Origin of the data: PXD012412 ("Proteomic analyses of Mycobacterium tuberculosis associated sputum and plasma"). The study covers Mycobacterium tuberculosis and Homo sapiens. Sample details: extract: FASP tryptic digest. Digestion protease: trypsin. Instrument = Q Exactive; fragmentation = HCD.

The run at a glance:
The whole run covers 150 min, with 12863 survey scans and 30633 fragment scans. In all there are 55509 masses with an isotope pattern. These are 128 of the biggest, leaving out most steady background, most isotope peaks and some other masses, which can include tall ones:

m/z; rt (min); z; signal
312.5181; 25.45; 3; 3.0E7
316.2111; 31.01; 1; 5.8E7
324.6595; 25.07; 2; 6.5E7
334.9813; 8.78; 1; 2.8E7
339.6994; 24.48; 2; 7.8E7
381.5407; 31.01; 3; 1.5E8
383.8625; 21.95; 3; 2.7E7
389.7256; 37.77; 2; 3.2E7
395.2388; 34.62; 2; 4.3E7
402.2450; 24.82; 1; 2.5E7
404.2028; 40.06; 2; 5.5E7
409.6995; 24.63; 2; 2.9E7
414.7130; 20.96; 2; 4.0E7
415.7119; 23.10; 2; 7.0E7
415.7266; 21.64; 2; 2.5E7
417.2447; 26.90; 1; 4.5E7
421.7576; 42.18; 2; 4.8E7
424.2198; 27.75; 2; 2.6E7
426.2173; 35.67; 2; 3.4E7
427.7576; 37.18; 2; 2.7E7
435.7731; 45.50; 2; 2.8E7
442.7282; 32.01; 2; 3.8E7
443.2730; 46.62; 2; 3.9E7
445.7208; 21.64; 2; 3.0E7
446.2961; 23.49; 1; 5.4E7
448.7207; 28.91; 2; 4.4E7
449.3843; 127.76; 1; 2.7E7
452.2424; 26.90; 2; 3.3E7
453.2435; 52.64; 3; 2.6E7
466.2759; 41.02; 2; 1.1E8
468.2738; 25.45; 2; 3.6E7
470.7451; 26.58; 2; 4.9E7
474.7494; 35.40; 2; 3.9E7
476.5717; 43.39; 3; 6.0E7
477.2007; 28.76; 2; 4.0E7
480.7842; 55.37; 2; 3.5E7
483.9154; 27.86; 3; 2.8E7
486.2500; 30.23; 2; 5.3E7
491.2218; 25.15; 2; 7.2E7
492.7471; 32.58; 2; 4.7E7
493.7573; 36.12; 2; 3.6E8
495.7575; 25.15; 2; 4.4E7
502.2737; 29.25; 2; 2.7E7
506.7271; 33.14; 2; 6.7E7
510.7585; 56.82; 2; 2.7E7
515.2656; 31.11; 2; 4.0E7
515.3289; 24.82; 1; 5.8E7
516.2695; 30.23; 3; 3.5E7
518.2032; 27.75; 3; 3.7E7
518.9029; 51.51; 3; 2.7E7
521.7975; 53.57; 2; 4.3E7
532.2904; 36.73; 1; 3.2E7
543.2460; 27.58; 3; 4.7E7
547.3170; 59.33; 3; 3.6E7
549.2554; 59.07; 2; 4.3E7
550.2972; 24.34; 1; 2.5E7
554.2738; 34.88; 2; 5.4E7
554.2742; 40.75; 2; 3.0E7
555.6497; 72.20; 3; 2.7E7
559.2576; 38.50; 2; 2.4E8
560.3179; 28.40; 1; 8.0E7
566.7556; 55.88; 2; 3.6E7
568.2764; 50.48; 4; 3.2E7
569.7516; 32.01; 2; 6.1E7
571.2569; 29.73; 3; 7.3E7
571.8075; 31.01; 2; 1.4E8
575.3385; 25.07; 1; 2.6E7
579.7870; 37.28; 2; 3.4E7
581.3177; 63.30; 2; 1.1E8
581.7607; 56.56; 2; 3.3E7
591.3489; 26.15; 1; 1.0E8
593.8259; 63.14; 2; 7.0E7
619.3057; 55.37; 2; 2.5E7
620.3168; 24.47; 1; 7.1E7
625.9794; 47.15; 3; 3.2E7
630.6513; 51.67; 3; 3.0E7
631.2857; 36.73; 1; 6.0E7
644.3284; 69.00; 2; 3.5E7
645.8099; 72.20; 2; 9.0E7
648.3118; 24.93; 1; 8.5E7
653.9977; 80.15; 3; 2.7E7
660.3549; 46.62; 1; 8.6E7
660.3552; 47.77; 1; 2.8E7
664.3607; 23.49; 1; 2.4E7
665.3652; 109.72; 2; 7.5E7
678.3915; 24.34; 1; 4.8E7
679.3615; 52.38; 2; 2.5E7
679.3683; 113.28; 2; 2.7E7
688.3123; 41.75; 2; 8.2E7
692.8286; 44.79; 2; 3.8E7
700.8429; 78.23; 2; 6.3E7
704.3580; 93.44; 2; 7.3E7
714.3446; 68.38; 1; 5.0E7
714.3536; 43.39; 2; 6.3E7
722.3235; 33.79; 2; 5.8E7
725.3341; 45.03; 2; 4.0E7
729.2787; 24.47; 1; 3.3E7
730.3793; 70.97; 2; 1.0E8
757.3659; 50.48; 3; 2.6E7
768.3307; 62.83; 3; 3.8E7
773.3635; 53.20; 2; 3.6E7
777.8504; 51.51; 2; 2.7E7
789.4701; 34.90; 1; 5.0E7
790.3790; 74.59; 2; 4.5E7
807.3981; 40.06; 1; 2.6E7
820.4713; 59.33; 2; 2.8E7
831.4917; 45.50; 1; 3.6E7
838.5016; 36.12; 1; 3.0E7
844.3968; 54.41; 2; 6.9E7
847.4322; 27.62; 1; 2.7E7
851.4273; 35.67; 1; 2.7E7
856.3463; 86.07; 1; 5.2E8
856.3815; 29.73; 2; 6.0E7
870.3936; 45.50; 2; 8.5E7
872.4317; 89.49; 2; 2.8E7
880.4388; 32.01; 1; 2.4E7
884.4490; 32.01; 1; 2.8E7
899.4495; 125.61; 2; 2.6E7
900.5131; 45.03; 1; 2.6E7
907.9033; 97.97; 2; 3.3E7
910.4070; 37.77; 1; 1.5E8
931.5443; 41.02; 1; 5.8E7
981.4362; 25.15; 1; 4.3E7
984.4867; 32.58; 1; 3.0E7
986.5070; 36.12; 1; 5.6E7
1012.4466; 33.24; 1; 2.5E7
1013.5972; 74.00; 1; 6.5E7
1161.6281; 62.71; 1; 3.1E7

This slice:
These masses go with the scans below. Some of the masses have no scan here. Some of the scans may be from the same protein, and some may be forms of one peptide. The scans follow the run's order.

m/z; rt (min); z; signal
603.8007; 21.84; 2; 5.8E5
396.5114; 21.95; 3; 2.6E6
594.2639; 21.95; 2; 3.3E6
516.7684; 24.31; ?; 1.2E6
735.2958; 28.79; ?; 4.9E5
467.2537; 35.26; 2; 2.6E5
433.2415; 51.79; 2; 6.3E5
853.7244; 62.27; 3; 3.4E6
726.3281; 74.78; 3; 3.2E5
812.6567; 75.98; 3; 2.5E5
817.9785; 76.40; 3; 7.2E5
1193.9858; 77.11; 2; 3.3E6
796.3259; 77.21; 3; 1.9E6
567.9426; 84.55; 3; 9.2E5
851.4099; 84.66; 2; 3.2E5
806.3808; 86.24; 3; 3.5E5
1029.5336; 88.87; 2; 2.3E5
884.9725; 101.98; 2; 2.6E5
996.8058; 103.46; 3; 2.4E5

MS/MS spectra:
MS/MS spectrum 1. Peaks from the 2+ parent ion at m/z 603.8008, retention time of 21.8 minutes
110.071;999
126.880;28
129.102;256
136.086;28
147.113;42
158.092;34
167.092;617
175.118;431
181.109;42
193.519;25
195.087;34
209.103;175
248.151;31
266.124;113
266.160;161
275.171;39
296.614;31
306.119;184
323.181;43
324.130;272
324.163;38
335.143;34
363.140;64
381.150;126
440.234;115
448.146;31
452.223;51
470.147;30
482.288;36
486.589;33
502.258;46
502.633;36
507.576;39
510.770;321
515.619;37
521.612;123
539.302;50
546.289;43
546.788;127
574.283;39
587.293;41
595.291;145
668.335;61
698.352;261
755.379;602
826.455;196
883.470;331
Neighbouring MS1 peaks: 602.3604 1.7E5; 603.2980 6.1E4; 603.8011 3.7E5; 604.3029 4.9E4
What it could be:
#1 DAHKSEVAH[Carbamidomethyl]R (prob. 75%)
#2 something else (prob. 25%)
Source protein: Albumin (ALB, P02768), if the peptide is right
Assigned peaks: 110.071: H immonium, 158.092: y1-NH3, 175.118: y1, 181.109: int(AH-CO), 209.103: int(AH), 266.124: int(AH[Carbamidomethyl]), 266.160: int(HK), 306.119: b3-H2O, 324.130: b3, 440.234: y3, 452.223: b4, 502.258: y8-NH3++, 510.770: y8++, 539.302: y4, 546.289: y9++, 595.291: parent-NH3++, 755.379: y6, 883.470: y7

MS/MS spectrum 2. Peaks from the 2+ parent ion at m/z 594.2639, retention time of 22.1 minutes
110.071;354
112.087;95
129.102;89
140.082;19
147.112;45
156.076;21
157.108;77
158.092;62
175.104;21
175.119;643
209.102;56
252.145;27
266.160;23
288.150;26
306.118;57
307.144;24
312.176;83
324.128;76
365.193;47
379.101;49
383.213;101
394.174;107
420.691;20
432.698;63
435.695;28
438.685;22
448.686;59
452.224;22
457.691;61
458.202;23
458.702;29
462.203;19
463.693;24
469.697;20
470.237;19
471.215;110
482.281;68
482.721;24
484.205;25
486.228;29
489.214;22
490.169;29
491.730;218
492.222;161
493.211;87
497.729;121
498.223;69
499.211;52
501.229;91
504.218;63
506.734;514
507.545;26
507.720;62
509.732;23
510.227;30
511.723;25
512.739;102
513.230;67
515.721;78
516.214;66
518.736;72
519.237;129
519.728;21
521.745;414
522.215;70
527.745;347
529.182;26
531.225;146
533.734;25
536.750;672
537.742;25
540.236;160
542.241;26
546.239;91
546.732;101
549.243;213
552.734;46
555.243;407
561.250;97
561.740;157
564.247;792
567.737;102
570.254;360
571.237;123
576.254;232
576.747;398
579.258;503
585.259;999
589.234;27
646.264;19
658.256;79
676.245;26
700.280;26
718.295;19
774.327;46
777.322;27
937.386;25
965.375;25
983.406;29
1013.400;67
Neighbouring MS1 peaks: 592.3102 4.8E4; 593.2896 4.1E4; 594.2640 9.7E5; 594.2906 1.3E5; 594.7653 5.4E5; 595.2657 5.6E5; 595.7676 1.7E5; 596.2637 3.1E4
What it could be:
#1 DAHKSEVAHR and a calcium ion in place of two protons (+37.947 Da), position not fixed by the fragments (prob. 90%)
Source protein: Albumin (ALB, P02768)
Assigned peaks: 110.071: H immonium, 112.087: R-NH3 immonium, 157.108: y1-H2O, 158.092: y1-NH3, 175.119: y1, 306.118: b3-H2O, 312.176: y2, 324.128: b3, 383.213: y3, 432.698: y7++, 438.685: b8++, 452.224: b4, 482.281: y4, 492.222: y8-H2O++, 501.229: y8++, 527.745: y9-H2O++, 536.750: y9++, 585.259: parent-H2O++, 718.295: y6-H2O, 1013.400: b9

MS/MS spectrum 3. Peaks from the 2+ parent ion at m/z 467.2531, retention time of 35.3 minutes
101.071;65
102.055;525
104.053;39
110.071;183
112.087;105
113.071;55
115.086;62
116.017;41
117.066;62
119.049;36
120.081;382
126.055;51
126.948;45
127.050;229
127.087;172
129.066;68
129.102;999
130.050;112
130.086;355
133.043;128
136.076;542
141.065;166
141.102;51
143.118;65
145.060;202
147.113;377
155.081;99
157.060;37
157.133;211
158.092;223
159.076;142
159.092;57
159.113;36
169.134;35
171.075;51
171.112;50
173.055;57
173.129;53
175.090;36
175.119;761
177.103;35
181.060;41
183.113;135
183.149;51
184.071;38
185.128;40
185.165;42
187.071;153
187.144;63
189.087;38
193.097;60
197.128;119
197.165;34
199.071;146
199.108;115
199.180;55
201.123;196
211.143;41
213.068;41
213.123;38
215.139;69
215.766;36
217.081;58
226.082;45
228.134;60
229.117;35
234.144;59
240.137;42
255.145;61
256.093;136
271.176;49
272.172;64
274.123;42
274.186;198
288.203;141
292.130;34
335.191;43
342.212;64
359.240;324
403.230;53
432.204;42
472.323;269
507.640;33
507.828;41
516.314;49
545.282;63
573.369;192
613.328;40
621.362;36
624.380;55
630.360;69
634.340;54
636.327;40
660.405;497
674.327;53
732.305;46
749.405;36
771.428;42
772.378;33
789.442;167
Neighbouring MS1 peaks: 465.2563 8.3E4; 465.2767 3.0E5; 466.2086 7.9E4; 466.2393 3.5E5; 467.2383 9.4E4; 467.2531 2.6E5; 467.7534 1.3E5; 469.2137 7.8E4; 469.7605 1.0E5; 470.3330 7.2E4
What it could be:
#1 GSESTLALR (prob. 99%)
Source protein: Scavenger receptor cysteine-rich domain-containing protein DMBT1 (DMBT1, Q9UGM3)
Assigned peaks: 102.055: E immonium, 112.087: R-NH3 immonium, 117.066: a2, 127.050: b2-H2O, 145.060: b2, 158.092: y1-NH3, 175.119: y1, 256.093: b3-H2O, 271.176: y2-NH3, 288.203: y2, 342.212: y3-NH3, 359.240: y3, 472.323: y4, 573.369: y5, 660.405: y6, 771.428: y7-H2O, 789.442: y7

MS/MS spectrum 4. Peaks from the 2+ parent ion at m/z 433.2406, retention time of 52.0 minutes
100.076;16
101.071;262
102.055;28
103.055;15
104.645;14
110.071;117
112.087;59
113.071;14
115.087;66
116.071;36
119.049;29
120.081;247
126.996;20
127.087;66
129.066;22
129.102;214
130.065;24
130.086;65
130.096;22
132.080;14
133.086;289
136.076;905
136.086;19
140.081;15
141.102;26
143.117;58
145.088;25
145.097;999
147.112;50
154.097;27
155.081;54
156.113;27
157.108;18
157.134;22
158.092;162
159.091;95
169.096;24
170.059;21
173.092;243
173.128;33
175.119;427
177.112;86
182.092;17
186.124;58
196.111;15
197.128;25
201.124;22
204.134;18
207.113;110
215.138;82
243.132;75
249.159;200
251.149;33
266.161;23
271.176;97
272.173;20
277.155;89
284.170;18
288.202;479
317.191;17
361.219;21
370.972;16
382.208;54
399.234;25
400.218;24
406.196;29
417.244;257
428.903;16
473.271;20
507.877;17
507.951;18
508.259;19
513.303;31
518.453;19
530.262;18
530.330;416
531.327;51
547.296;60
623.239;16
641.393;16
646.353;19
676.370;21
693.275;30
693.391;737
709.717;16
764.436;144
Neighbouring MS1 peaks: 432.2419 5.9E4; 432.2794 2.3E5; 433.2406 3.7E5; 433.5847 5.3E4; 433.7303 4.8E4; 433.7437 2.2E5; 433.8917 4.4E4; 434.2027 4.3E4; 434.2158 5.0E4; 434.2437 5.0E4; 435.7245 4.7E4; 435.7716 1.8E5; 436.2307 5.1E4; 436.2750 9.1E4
What it could be:
#1 TLYAELR (prob. 80%)
#2 something else (prob. 20%)
Source protein: Protein phosphatase 1 regulatory subunit 12C (PPP1R12C, Q9BZL4), if the peptide is right
Assigned peaks: 102.055: E immonium, 112.087: R-NH3 immonium, 136.076: Y immonium, 157.108: y1-H2O, 158.092: y1-NH3, 175.119: y1, 197.128: b2-H2O, 215.138: b2, 271.176: y2-NH3, 288.202: y2, 399.234: y3-H2O, 400.218: y3-NH3, 417.244: y3

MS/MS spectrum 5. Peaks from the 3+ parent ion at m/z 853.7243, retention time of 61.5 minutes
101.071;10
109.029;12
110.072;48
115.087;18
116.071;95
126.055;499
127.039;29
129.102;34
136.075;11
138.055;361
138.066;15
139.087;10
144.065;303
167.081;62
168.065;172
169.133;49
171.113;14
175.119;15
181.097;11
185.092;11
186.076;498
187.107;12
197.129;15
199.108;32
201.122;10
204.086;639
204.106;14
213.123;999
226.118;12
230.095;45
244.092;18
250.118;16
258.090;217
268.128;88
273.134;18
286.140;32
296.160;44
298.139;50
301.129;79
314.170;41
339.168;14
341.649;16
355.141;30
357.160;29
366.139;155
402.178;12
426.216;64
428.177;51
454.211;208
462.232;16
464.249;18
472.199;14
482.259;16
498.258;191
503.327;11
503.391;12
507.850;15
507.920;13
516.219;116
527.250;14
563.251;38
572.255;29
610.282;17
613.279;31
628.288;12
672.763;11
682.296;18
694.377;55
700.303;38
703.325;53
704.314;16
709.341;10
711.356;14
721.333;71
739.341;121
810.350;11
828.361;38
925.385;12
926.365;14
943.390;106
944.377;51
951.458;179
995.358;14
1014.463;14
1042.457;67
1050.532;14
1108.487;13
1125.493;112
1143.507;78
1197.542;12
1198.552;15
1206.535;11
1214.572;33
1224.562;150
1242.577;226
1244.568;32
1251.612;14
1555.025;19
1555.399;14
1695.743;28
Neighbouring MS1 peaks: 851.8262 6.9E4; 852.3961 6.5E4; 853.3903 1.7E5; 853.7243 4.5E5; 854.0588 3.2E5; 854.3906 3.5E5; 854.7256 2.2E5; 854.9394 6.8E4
What it could be: unknown

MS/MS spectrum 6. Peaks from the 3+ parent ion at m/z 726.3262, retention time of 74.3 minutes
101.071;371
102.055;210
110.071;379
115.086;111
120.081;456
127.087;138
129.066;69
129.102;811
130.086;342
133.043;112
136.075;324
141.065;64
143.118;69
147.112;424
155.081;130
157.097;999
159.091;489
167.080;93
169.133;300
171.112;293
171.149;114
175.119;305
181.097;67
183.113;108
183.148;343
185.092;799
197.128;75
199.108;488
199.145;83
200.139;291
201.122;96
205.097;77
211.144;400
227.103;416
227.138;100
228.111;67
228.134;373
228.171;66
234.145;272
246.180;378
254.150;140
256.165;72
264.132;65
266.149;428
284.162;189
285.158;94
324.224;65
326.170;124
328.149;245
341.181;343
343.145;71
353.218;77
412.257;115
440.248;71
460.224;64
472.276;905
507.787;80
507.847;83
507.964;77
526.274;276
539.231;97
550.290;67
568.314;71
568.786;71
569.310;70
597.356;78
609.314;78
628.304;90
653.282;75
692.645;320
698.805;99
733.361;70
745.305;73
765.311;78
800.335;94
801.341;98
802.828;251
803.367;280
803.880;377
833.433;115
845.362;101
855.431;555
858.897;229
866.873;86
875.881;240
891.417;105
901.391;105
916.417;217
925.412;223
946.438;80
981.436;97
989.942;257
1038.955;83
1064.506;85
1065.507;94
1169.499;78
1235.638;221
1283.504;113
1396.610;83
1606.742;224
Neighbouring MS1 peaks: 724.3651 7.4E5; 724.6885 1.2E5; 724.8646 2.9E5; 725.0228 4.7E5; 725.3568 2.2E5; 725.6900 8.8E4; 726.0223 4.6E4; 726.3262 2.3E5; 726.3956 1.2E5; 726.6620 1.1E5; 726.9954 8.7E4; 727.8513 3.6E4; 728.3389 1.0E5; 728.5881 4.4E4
What it could be:
#1 TPEVTC[Carbamidomethyl]VVVDVSHEDPEVK, carrying a calcium ion in place of two protons (+37.947 Da) at an undetermined site (prob. 40%)
#2 something else (prob. 60%)
Source protein: Immunoglobulin gamma-1 heavy chain (P0DOX5) (or a close relative), if the peptide is right
Assigned peaks: 102.055: E immonium, 110.071: H immonium, 129.102: y1-H2O, 130.086: y1-NH3, 133.043: C(cam) immonium, 147.112: y1, 171.112: a2, 181.097: b2-H2O, 199.108: b2, 228.171: y2-H2O, 246.180: y2, 326.170: int(PEV), 328.149: b3, 460.224: int(VTC[Carbamidomethyl]V), 472.276: y4, 539.231: y9++, 692.645: y18+++, 866.873: y15-H2O++, 875.881: y15++, 916.417: y16-H2O++, 925.412: y16++, 981.436: y17-NH3++, 989.942: y17++

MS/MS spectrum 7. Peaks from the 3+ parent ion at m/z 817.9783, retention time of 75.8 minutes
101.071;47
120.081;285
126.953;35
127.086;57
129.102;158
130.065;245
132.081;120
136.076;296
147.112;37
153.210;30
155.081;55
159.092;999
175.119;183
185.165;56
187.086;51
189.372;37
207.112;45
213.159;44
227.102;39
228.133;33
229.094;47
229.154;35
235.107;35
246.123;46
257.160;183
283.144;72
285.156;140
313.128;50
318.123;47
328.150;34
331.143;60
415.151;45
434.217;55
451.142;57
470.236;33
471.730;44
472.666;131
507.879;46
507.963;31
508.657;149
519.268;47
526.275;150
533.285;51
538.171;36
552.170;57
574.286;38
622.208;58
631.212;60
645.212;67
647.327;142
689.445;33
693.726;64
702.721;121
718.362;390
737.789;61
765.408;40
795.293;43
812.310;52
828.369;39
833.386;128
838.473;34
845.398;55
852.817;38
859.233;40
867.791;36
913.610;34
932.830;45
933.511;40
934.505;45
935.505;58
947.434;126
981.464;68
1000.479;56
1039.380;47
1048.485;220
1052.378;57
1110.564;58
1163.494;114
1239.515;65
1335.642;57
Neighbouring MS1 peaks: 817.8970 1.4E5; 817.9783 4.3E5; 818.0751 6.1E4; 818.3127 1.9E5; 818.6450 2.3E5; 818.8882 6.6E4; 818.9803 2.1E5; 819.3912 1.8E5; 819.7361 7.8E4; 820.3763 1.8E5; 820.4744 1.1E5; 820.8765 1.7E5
What it could be:
#1 GSWGTVC[Carbamidomethyl]DDSWDTNDANVVC[Carbamidomethyl]R plus a calcium ion in place of two protons (+37.947 Da), site not determined (prob. 90%)
Source protein: Scavenger receptor cysteine-rich domain-containing protein DMBT1 (DMBT1, Q9UGM3)
Assigned peaks: 159.092: W immonium, 175.119: y1, 285.156: int(ANV), 313.128: b3-H2O, 318.123: y2-NH3, 331.143: b3, 434.217: y3, 533.285: y4, 647.327: y5, 718.362: y6, 795.293: y13++, 812.310: parent-NH3+++, 833.386: y7, 852.817: y14++, 932.830: y15++, 947.434: y8, 1048.485: y9, 1052.378: y18-H2O++, 1163.494: y10

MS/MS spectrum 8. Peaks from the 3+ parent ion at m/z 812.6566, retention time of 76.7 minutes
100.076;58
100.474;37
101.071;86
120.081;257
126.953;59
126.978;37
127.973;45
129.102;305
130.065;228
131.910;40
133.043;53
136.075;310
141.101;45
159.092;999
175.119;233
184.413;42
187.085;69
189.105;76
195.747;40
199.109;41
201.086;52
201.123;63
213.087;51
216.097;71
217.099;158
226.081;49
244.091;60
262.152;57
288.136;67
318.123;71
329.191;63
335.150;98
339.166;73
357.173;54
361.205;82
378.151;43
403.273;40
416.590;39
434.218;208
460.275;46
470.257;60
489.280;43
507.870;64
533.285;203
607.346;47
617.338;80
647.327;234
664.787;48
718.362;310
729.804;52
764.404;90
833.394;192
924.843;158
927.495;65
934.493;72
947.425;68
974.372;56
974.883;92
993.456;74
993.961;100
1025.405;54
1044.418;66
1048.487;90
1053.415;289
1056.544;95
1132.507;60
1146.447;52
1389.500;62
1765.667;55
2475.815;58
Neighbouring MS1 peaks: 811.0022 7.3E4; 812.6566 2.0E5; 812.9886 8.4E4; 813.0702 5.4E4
Relative to scan 7, the neutral mass is about 15.97 Da lighter. Recurring here: that scan's y1, y3, y4, y5, y6, y7, y8 and y9. Shifted by that mass, divided by the ion's charge: scan 7's y15++ to 924.843.
What it could be:
#1 GSWGTVC[Carbamidomethyl]DDSWDTNDANVVC[Carbamidomethyl]R, carrying a sodium ion in place of a proton (+21.982 Da) at an undetermined site (prob. 90%)
Source protein: Scavenger receptor cysteine-rich domain-containing protein DMBT1 (DMBT1, Q9UGM3)
Assigned peaks: 133.043: C(cam) immonium, 159.092: W immonium, 175.119: y1, 201.123: int(TV), 216.097: int(TN), 318.123: y2-NH3, 335.150: y2, 434.218: y3, 533.285: y4, 647.327: y5, 718.362: y6, 729.804: y12++, 833.394: y7, 924.843: y15++, 947.425: y8, 974.372: y16++, 1044.418: y18-H2O++, 1048.487: y9, 1053.415: y18++, 1146.447: y19++

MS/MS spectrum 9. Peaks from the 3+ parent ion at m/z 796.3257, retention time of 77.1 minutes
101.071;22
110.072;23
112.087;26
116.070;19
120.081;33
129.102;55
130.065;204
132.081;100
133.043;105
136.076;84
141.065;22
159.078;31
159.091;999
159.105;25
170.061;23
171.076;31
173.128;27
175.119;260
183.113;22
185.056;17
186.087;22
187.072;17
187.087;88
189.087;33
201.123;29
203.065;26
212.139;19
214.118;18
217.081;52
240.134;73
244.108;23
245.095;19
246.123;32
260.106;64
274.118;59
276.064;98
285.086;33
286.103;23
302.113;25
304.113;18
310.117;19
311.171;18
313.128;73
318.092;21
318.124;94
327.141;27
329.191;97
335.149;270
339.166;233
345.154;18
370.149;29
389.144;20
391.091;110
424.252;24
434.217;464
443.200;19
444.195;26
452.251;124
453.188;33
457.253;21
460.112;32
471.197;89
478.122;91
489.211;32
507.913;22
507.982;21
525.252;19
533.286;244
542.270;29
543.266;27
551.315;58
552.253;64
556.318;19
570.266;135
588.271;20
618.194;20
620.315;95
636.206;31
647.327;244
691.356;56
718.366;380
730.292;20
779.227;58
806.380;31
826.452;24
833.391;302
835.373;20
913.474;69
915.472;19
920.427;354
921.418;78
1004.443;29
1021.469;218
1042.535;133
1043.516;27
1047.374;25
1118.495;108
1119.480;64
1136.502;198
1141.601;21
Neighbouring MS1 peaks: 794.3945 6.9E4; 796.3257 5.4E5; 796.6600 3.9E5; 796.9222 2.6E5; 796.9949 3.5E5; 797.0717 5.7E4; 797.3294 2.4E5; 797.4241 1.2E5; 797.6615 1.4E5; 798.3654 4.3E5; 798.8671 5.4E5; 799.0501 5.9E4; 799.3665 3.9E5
What it could be:
#1 GSWGTVC[Carbamidomethyl]DDSWDTSDANVVC[Carbamidomethyl]R (prob. 99%)
Source protein: Scavenger receptor cysteine-rich domain-containing protein DMBT1 (DMBT1, Q9UGM3)
Assigned peaks: 112.087: R-NH3 immonium, 133.043: C(cam) immonium, 141.065: int(GT-H2O), 159.078: int(GT), 159.091: W immonium, 171.076: int(TS-H2O), 173.128: int(TV-CO), 175.119: y1, 183.113: int(TV-H2O), 185.056: int(DS-H2O), 186.087: int(AN), 187.072: int(DA), 189.087: int(TS), 201.123: int(TV), 203.065: int(DS), 214.118: int(NV), 217.081: int(DT), 244.108: int(WG), 246.123: int(SW-CO), 260.106: int(VC[Carbamidomethyl]), 274.118: int(SW), 276.064: int(C[Carbamidomethyl]D), 286.103: int(DTS-H2O), 302.113: int(WD), 304.113: int(DTS), 313.128: b3-H2O, 318.092: int(DDS), 318.124: y2-NH3, 335.149: y2, 345.154: int(WGT), 370.149: b4-H2O, 389.144: int(DSW), 391.091: int(C[Carbamidomethyl]DD), 434.217: y3, 471.197: b5-H2O, 478.122: int(C[Carbamidomethyl]DDS), 489.211: b5, 533.286: y4, 570.266: b6-H2O, 588.271: b6, 647.327: y5, 718.366: y6, 730.292: b7-H2O, 833.391: y7, 920.427: y8, 1004.443: y9-NH3, 1021.469: y9, 1047.374: b10-H2O, 1118.495: y10-H2O, 1119.480: y10-NH3, 1136.502: y10

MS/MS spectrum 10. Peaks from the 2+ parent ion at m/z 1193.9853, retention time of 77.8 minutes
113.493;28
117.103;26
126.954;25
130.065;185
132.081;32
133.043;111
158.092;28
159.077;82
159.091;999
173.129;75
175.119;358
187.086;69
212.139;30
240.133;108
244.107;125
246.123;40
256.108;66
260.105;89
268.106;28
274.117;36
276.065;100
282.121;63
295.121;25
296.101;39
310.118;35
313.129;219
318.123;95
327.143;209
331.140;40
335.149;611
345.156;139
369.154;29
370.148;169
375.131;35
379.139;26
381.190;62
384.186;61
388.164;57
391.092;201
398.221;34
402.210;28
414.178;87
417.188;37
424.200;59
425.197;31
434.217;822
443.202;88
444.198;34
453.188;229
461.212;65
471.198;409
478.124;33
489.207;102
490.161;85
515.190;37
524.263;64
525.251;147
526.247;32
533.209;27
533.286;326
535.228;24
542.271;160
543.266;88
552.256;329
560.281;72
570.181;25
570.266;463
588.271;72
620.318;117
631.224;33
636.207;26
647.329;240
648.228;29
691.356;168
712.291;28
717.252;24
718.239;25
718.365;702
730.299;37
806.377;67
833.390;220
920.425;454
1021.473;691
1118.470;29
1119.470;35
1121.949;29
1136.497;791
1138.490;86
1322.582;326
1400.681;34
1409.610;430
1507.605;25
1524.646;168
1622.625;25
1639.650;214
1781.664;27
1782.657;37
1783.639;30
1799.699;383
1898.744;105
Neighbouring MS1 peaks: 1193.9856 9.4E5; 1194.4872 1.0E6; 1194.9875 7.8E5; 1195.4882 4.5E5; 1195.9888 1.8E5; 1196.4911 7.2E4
Same neutral mass as scan 9, in a different charge state. Shared peaks include that scan's y3, y4, y5, y6, y7, y8, y9 and y10.
What it could be:
#1 GSWGTVC[Carbamidomethyl]DDSWDTSDANVVC[Carbamidomethyl]R (prob. 99%)
Source protein: Scavenger receptor cysteine-rich domain-containing protein DMBT1 (DMBT1, Q9UGM3)
Assigned peaks: 133.043: C(cam) immonium, 158.092: y1-NH3, 159.077: int(GT), 159.091: W immonium, 175.119: y1, 244.107: int(WG), 246.123: int(SW-CO), 256.108: int(SW-H2O), 260.105: int(VC[Carbamidomethyl]), 274.117: int(SW), 276.065: int(C[Carbamidomethyl]D), 313.129: b3-H2O, 318.123: y2-NH3, 327.143: int(WGT-H2O), 331.140: b3, 335.149: y2, 345.156: int(WGT), 370.148: b4-H2O, 375.131: int(VC[Carbamidomethyl]D), 388.164: b4, 391.092: int(C[Carbamidomethyl]DD), 417.188: y3-NH3, 434.217: y3, 461.212: a5, 471.198: b5-H2O, 478.124: int(C[Carbamidomethyl]DDS), 489.207: b5, 490.161: int(VC[Carbamidomethyl]DD), 533.286: y4, 560.281: a6, 570.266: b6-H2O, 588.271: b6, 647.329: y5, 718.365: y6, 730.299: b7-H2O, 833.390: y7, 920.425: y8, 1021.473: y9, 1119.470: y10-NH3, 1121.949: y19++, 1136.497: y10, 1322.582: y11, 1409.610: y12, 1507.605: y13-NH3, 1524.646: y13, 1622.625: y14-NH3, 1639.650: y14, 1782.657: y15-NH3, 1799.699: y15, 1898.744: y16

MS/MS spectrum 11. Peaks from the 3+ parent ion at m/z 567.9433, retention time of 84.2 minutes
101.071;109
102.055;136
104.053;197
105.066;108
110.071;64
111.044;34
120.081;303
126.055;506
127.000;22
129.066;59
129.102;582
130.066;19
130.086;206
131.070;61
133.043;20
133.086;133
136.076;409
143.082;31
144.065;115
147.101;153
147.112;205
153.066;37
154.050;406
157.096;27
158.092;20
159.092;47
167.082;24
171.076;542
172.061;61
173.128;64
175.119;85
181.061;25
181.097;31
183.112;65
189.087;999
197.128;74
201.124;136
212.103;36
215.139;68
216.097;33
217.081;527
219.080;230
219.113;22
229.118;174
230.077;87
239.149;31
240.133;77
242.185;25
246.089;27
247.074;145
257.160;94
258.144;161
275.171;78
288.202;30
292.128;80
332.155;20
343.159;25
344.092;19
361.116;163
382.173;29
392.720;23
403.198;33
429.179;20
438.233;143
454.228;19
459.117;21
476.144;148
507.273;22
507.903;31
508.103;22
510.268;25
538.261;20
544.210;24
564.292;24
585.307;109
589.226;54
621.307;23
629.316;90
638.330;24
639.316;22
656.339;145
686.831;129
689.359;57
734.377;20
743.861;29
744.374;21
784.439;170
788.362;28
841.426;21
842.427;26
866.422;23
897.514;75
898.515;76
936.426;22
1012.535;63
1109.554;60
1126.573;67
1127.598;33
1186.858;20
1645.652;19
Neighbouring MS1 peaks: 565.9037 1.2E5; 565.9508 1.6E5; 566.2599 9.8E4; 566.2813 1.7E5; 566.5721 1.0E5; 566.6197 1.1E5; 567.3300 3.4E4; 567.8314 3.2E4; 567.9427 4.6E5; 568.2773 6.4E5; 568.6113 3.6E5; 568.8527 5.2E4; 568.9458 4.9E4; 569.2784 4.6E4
What it could be:
#1 SEIDMNDIKAFYQK (prob. 99%)
Source protein: Annexin A1 (ANXA1, P04083)
Assigned peaks: 101.071: Q immonium, 102.055: E immonium, 104.053: M immonium, 120.081: F immonium, 129.102: y1-H2O, 130.086: y1-NH3, 136.076: Y immonium, 147.112: y1, 189.087: a2, 201.124: int(ID-CO), 217.081: b2, 219.080: int(DM-CO), 219.113: int(AF), 229.118: int(ID), 230.077: int(ND), 242.185: int(IK), 246.089: int(MN), 247.074: int(DM), 257.160: y2-H2O, 258.144: y2-NH3, 275.171: y2, 292.128: int(YQ), 343.159: int(NDI), 361.116: int(DMN), 382.173: int(AFY), 392.720: y6++, 438.233: y3, 476.144: int(DMND), 510.268: int(KAFY), 585.307: y4, 629.316: y10++, 639.316: y5-NH3, 656.339: y5, 686.831: y11++, 734.377: y12-H2O++, 784.439: y6, 897.514: y7, 898.515: y7 isotope, 1012.535: y8, 1109.554: y9-NH3, 1126.573: y9

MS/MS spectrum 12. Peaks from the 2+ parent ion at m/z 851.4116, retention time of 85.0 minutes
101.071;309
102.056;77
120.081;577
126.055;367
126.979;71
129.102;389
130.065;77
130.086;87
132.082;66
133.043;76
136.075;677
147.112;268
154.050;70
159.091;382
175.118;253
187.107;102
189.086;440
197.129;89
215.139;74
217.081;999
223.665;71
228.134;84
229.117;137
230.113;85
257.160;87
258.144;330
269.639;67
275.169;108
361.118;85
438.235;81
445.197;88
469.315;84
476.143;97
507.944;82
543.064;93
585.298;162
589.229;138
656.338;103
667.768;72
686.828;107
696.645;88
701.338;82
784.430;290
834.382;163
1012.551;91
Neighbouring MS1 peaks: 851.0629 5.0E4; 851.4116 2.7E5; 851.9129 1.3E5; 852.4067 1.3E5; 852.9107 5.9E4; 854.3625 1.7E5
Same neutral mass as scan 11, in a different charge state. The peaks in common include that scan's y1, y2, y3, y4, y5, y6, y8 and y11++.
What it could be:
#1 SEIDMNDIKAFYQK (prob. 99%)
Source protein: Annexin A1 (ANXA1, P04083)
Assigned peaks: 101.071: Q immonium, 102.056: E immonium, 120.081: F immonium, 129.102: y1-H2O, 130.086: y1-NH3, 136.075: Y immonium, 147.112: y1, 189.086: a2, 217.081: b2, 229.117: int(ID), 257.160: y2-H2O, 258.144: y2-NH3, 275.169: y2, 361.118: int(DMN), 438.235: y3, 445.197: b4, 476.143: int(DMND), 585.298: y4, 656.338: y5, 686.828: y11++, 784.430: y6, 1012.551: y8

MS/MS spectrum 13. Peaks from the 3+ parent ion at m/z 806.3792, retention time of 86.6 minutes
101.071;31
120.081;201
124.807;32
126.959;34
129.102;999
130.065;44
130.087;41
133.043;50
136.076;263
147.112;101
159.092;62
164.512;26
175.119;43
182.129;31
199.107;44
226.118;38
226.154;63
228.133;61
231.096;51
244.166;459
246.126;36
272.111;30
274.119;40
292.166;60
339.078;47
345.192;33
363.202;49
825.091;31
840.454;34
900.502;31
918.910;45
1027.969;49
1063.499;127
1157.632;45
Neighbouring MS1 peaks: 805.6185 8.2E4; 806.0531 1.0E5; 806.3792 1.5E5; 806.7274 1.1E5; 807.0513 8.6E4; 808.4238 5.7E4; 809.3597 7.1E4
What it could be:
#1 YKAAFTEC[Carbamidomethyl]C[Carbamidomethyl]Q[Deamidated]AADKAAC[Carbamidomethyl]LLPK (prob. 85%)
#2 something else (prob. 15%)
Source protein: Albumin (ALB, P02768)
Assigned peaks: 120.081: F immonium, 129.102: y1-H2O, 130.087: y1-NH3, 133.043: C(cam) immonium, 136.076: Y immonium, 147.112: y1, 226.154: y2-H2O, 231.096: int(TE), 244.166: y2, 246.126: int(C[Carbamidomethyl]L-CO), 274.119: int(C[Carbamidomethyl]L), 292.166: b2, 345.192: b3-H2O, 363.202: b3, 918.910: y16++, 1027.969: y18++, 1063.499: y19++, 1157.632: y11

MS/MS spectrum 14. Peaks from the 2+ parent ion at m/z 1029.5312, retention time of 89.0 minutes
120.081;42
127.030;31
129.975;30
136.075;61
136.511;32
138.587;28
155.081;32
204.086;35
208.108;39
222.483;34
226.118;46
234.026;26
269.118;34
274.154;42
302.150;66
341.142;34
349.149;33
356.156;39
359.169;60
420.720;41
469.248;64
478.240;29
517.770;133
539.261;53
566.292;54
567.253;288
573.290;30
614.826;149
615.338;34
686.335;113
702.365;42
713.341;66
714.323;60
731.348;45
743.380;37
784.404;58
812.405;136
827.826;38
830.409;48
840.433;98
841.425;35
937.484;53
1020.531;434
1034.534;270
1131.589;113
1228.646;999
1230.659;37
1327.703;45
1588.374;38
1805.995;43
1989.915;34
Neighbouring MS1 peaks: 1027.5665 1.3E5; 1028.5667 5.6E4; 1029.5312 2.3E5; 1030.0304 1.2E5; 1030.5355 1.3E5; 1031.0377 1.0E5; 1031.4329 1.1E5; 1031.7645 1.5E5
What it could be:
#1 QPFGPGFVPPPPPPPYGPGR (prob. 90%)
Source protein: Submaxillary gland androgen-regulated protein 3B (SMR3B, P02814)
Assigned peaks: 120.081: F immonium, 136.075: Y immonium, 155.081: int(GP), 208.108: b2-H2O, 226.118: b2, 302.150: int(PFG), 356.156: b3-NH3, 359.169: int(FGPG), 517.770: y10++, 566.292: y11++, 567.253: b6-NH3, 614.826: y12++, 713.341: b7-H2O, 714.323: b7-NH3, 731.348: b7, 743.380: y7, 812.405: b8-H2O, 830.409: b8, 840.433: y8, 937.484: y9, 1020.531: parent-H2O++, 1034.534: y10, 1131.589: y11, 1228.646: y12, 1327.703: y13

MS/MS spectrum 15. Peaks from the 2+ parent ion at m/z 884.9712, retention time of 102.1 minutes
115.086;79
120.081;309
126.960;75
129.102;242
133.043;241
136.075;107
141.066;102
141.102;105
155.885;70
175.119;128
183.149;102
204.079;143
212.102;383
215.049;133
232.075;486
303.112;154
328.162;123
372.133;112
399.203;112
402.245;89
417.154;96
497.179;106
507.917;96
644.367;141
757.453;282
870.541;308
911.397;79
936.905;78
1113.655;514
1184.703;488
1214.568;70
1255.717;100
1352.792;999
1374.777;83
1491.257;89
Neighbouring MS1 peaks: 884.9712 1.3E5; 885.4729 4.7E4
What it could be:
#1 AC[Carbamidomethyl]ANPAAGSVILLENLR (prob. 99%)
Source protein: Phosphoglycerate kinase 1 (PGK1, P00558)
Assigned peaks: 133.043: C(cam) immonium, 175.119: y1, 204.079: a2, 212.102: int(NP), 232.075: b2, 303.112: b3, 402.245: y3, 417.154: b4, 497.179: b5-NH3, 644.367: y5, 757.453: y6, 870.541: y7, 1113.655: y10, 1184.703: y11, 1255.717: y12, 1352.792: y13

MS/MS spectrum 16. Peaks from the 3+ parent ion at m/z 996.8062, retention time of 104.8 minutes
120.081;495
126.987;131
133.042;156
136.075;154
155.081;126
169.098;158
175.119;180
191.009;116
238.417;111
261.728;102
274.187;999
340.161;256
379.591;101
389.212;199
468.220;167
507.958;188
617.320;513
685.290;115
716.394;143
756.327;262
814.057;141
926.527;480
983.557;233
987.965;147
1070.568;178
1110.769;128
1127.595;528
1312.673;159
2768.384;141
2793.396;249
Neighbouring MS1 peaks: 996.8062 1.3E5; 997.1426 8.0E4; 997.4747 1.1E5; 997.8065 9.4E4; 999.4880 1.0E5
What it could be:
#1 QLGC[Carbamidomethyl]GWAMSAPGNAQFGQGSGPIVLDDVR (prob. 90%)
Source protein: Scavenger receptor cysteine-rich domain-containing protein DMBT1 (DMBT1, Q9UGM3)
Assigned peaks: 120.081: F immonium, 133.042: C(cam) immonium, 155.081: int(PG), 169.098: int(AP), 175.119: y1, 274.187: y2, 340.161: int(APGN), 389.212: y3, 468.220: int(PGNAQ), 617.320: y5, 685.290: b6-NH3, 716.394: y6, 756.327: b7-NH3, 926.527: y8, 983.557: y9, 1070.568: y10, 1127.595: y11, 1312.673: y13

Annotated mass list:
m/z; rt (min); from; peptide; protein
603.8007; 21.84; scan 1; DAHKSEVAH[Carbamidomethyl]R (uncertain); ALB, if the peptide is right
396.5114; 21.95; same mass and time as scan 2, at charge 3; DAHKSEVAHR plus a calcium ion in place of two protons (+37.947 Da), site not determined; ALB
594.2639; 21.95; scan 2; DAHKSEVAHR + a calcium ion in place of two protons (+37.947 Da) (site open); ALB
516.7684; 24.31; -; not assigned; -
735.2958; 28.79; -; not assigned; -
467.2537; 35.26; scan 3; GSESTLALR; DMBT1
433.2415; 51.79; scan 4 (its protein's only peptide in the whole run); TLYAELR (uncertain); PPP1R12C, if the peptide is right (rests on one peptide)
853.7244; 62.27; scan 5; not assigned; -
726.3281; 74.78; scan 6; TPEVTC[Carbamidomethyl]VVVDVSHEDPEVK and a calcium ion in place of two protons (+37.947 Da), position not fixed by the fragments (only a guess); Immunoglobulin gamma-1 heavy chain (P0DOX5) (or a close relative), if the peptide is right
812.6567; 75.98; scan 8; GSWGTVC[Carbamidomethyl]DDSWDTNDANVVC[Carbamidomethyl]R plus a sodium ion in place of a proton (+21.982 Da), site not determined; DMBT1
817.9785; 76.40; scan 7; GSWGTVC[Carbamidomethyl]DDSWDTNDANVVC[Carbamidomethyl]R and a calcium ion in place of two protons (+37.947 Da), position not fixed by the fragments; DMBT1
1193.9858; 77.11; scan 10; GSWGTVC[Carbamidomethyl]DDSWDTSDANVVC[Carbamidomethyl]R; DMBT1
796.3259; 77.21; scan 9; GSWGTVC[Carbamidomethyl]DDSWDTSDANVVC[Carbamidomethyl]R; DMBT1
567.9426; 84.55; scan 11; SEIDMNDIKAFYQK; ANXA1
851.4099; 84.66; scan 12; SEIDMNDIKAFYQK; ANXA1
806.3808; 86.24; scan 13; YKAAFTEC[Carbamidomethyl]C[Carbamidomethyl]Q[Deamidated]AADKAAC[Carbamidomethyl]LLPK; ALB
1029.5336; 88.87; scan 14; QPFGPGFVPPPPPPPYGPGR; SMR3B
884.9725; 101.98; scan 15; AC[Carbamidomethyl]ANPAAGSVILLENLR; PGK1
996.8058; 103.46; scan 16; QLGC[Carbamidomethyl]GWAMSAPGNAQFGQGSGPIVLDDVR; DMBT1

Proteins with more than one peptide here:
- Scans 2 and 13: 2 peptides of Albumin (ALB, P02768). These scans cover residues 25-34 and 185-205 of its 609 residues. Scan 1 may belong here too.
- Scans 3, 7, 8, 9, 10 and 16: 4 peptides of Scavenger receptor cysteine-rich domain-containing protein DMBT1 (DMBT1, Q9UGM3). These scans cover residues 121-141, 274-302, 382-402 and 1502-1510 of its 2413 residues.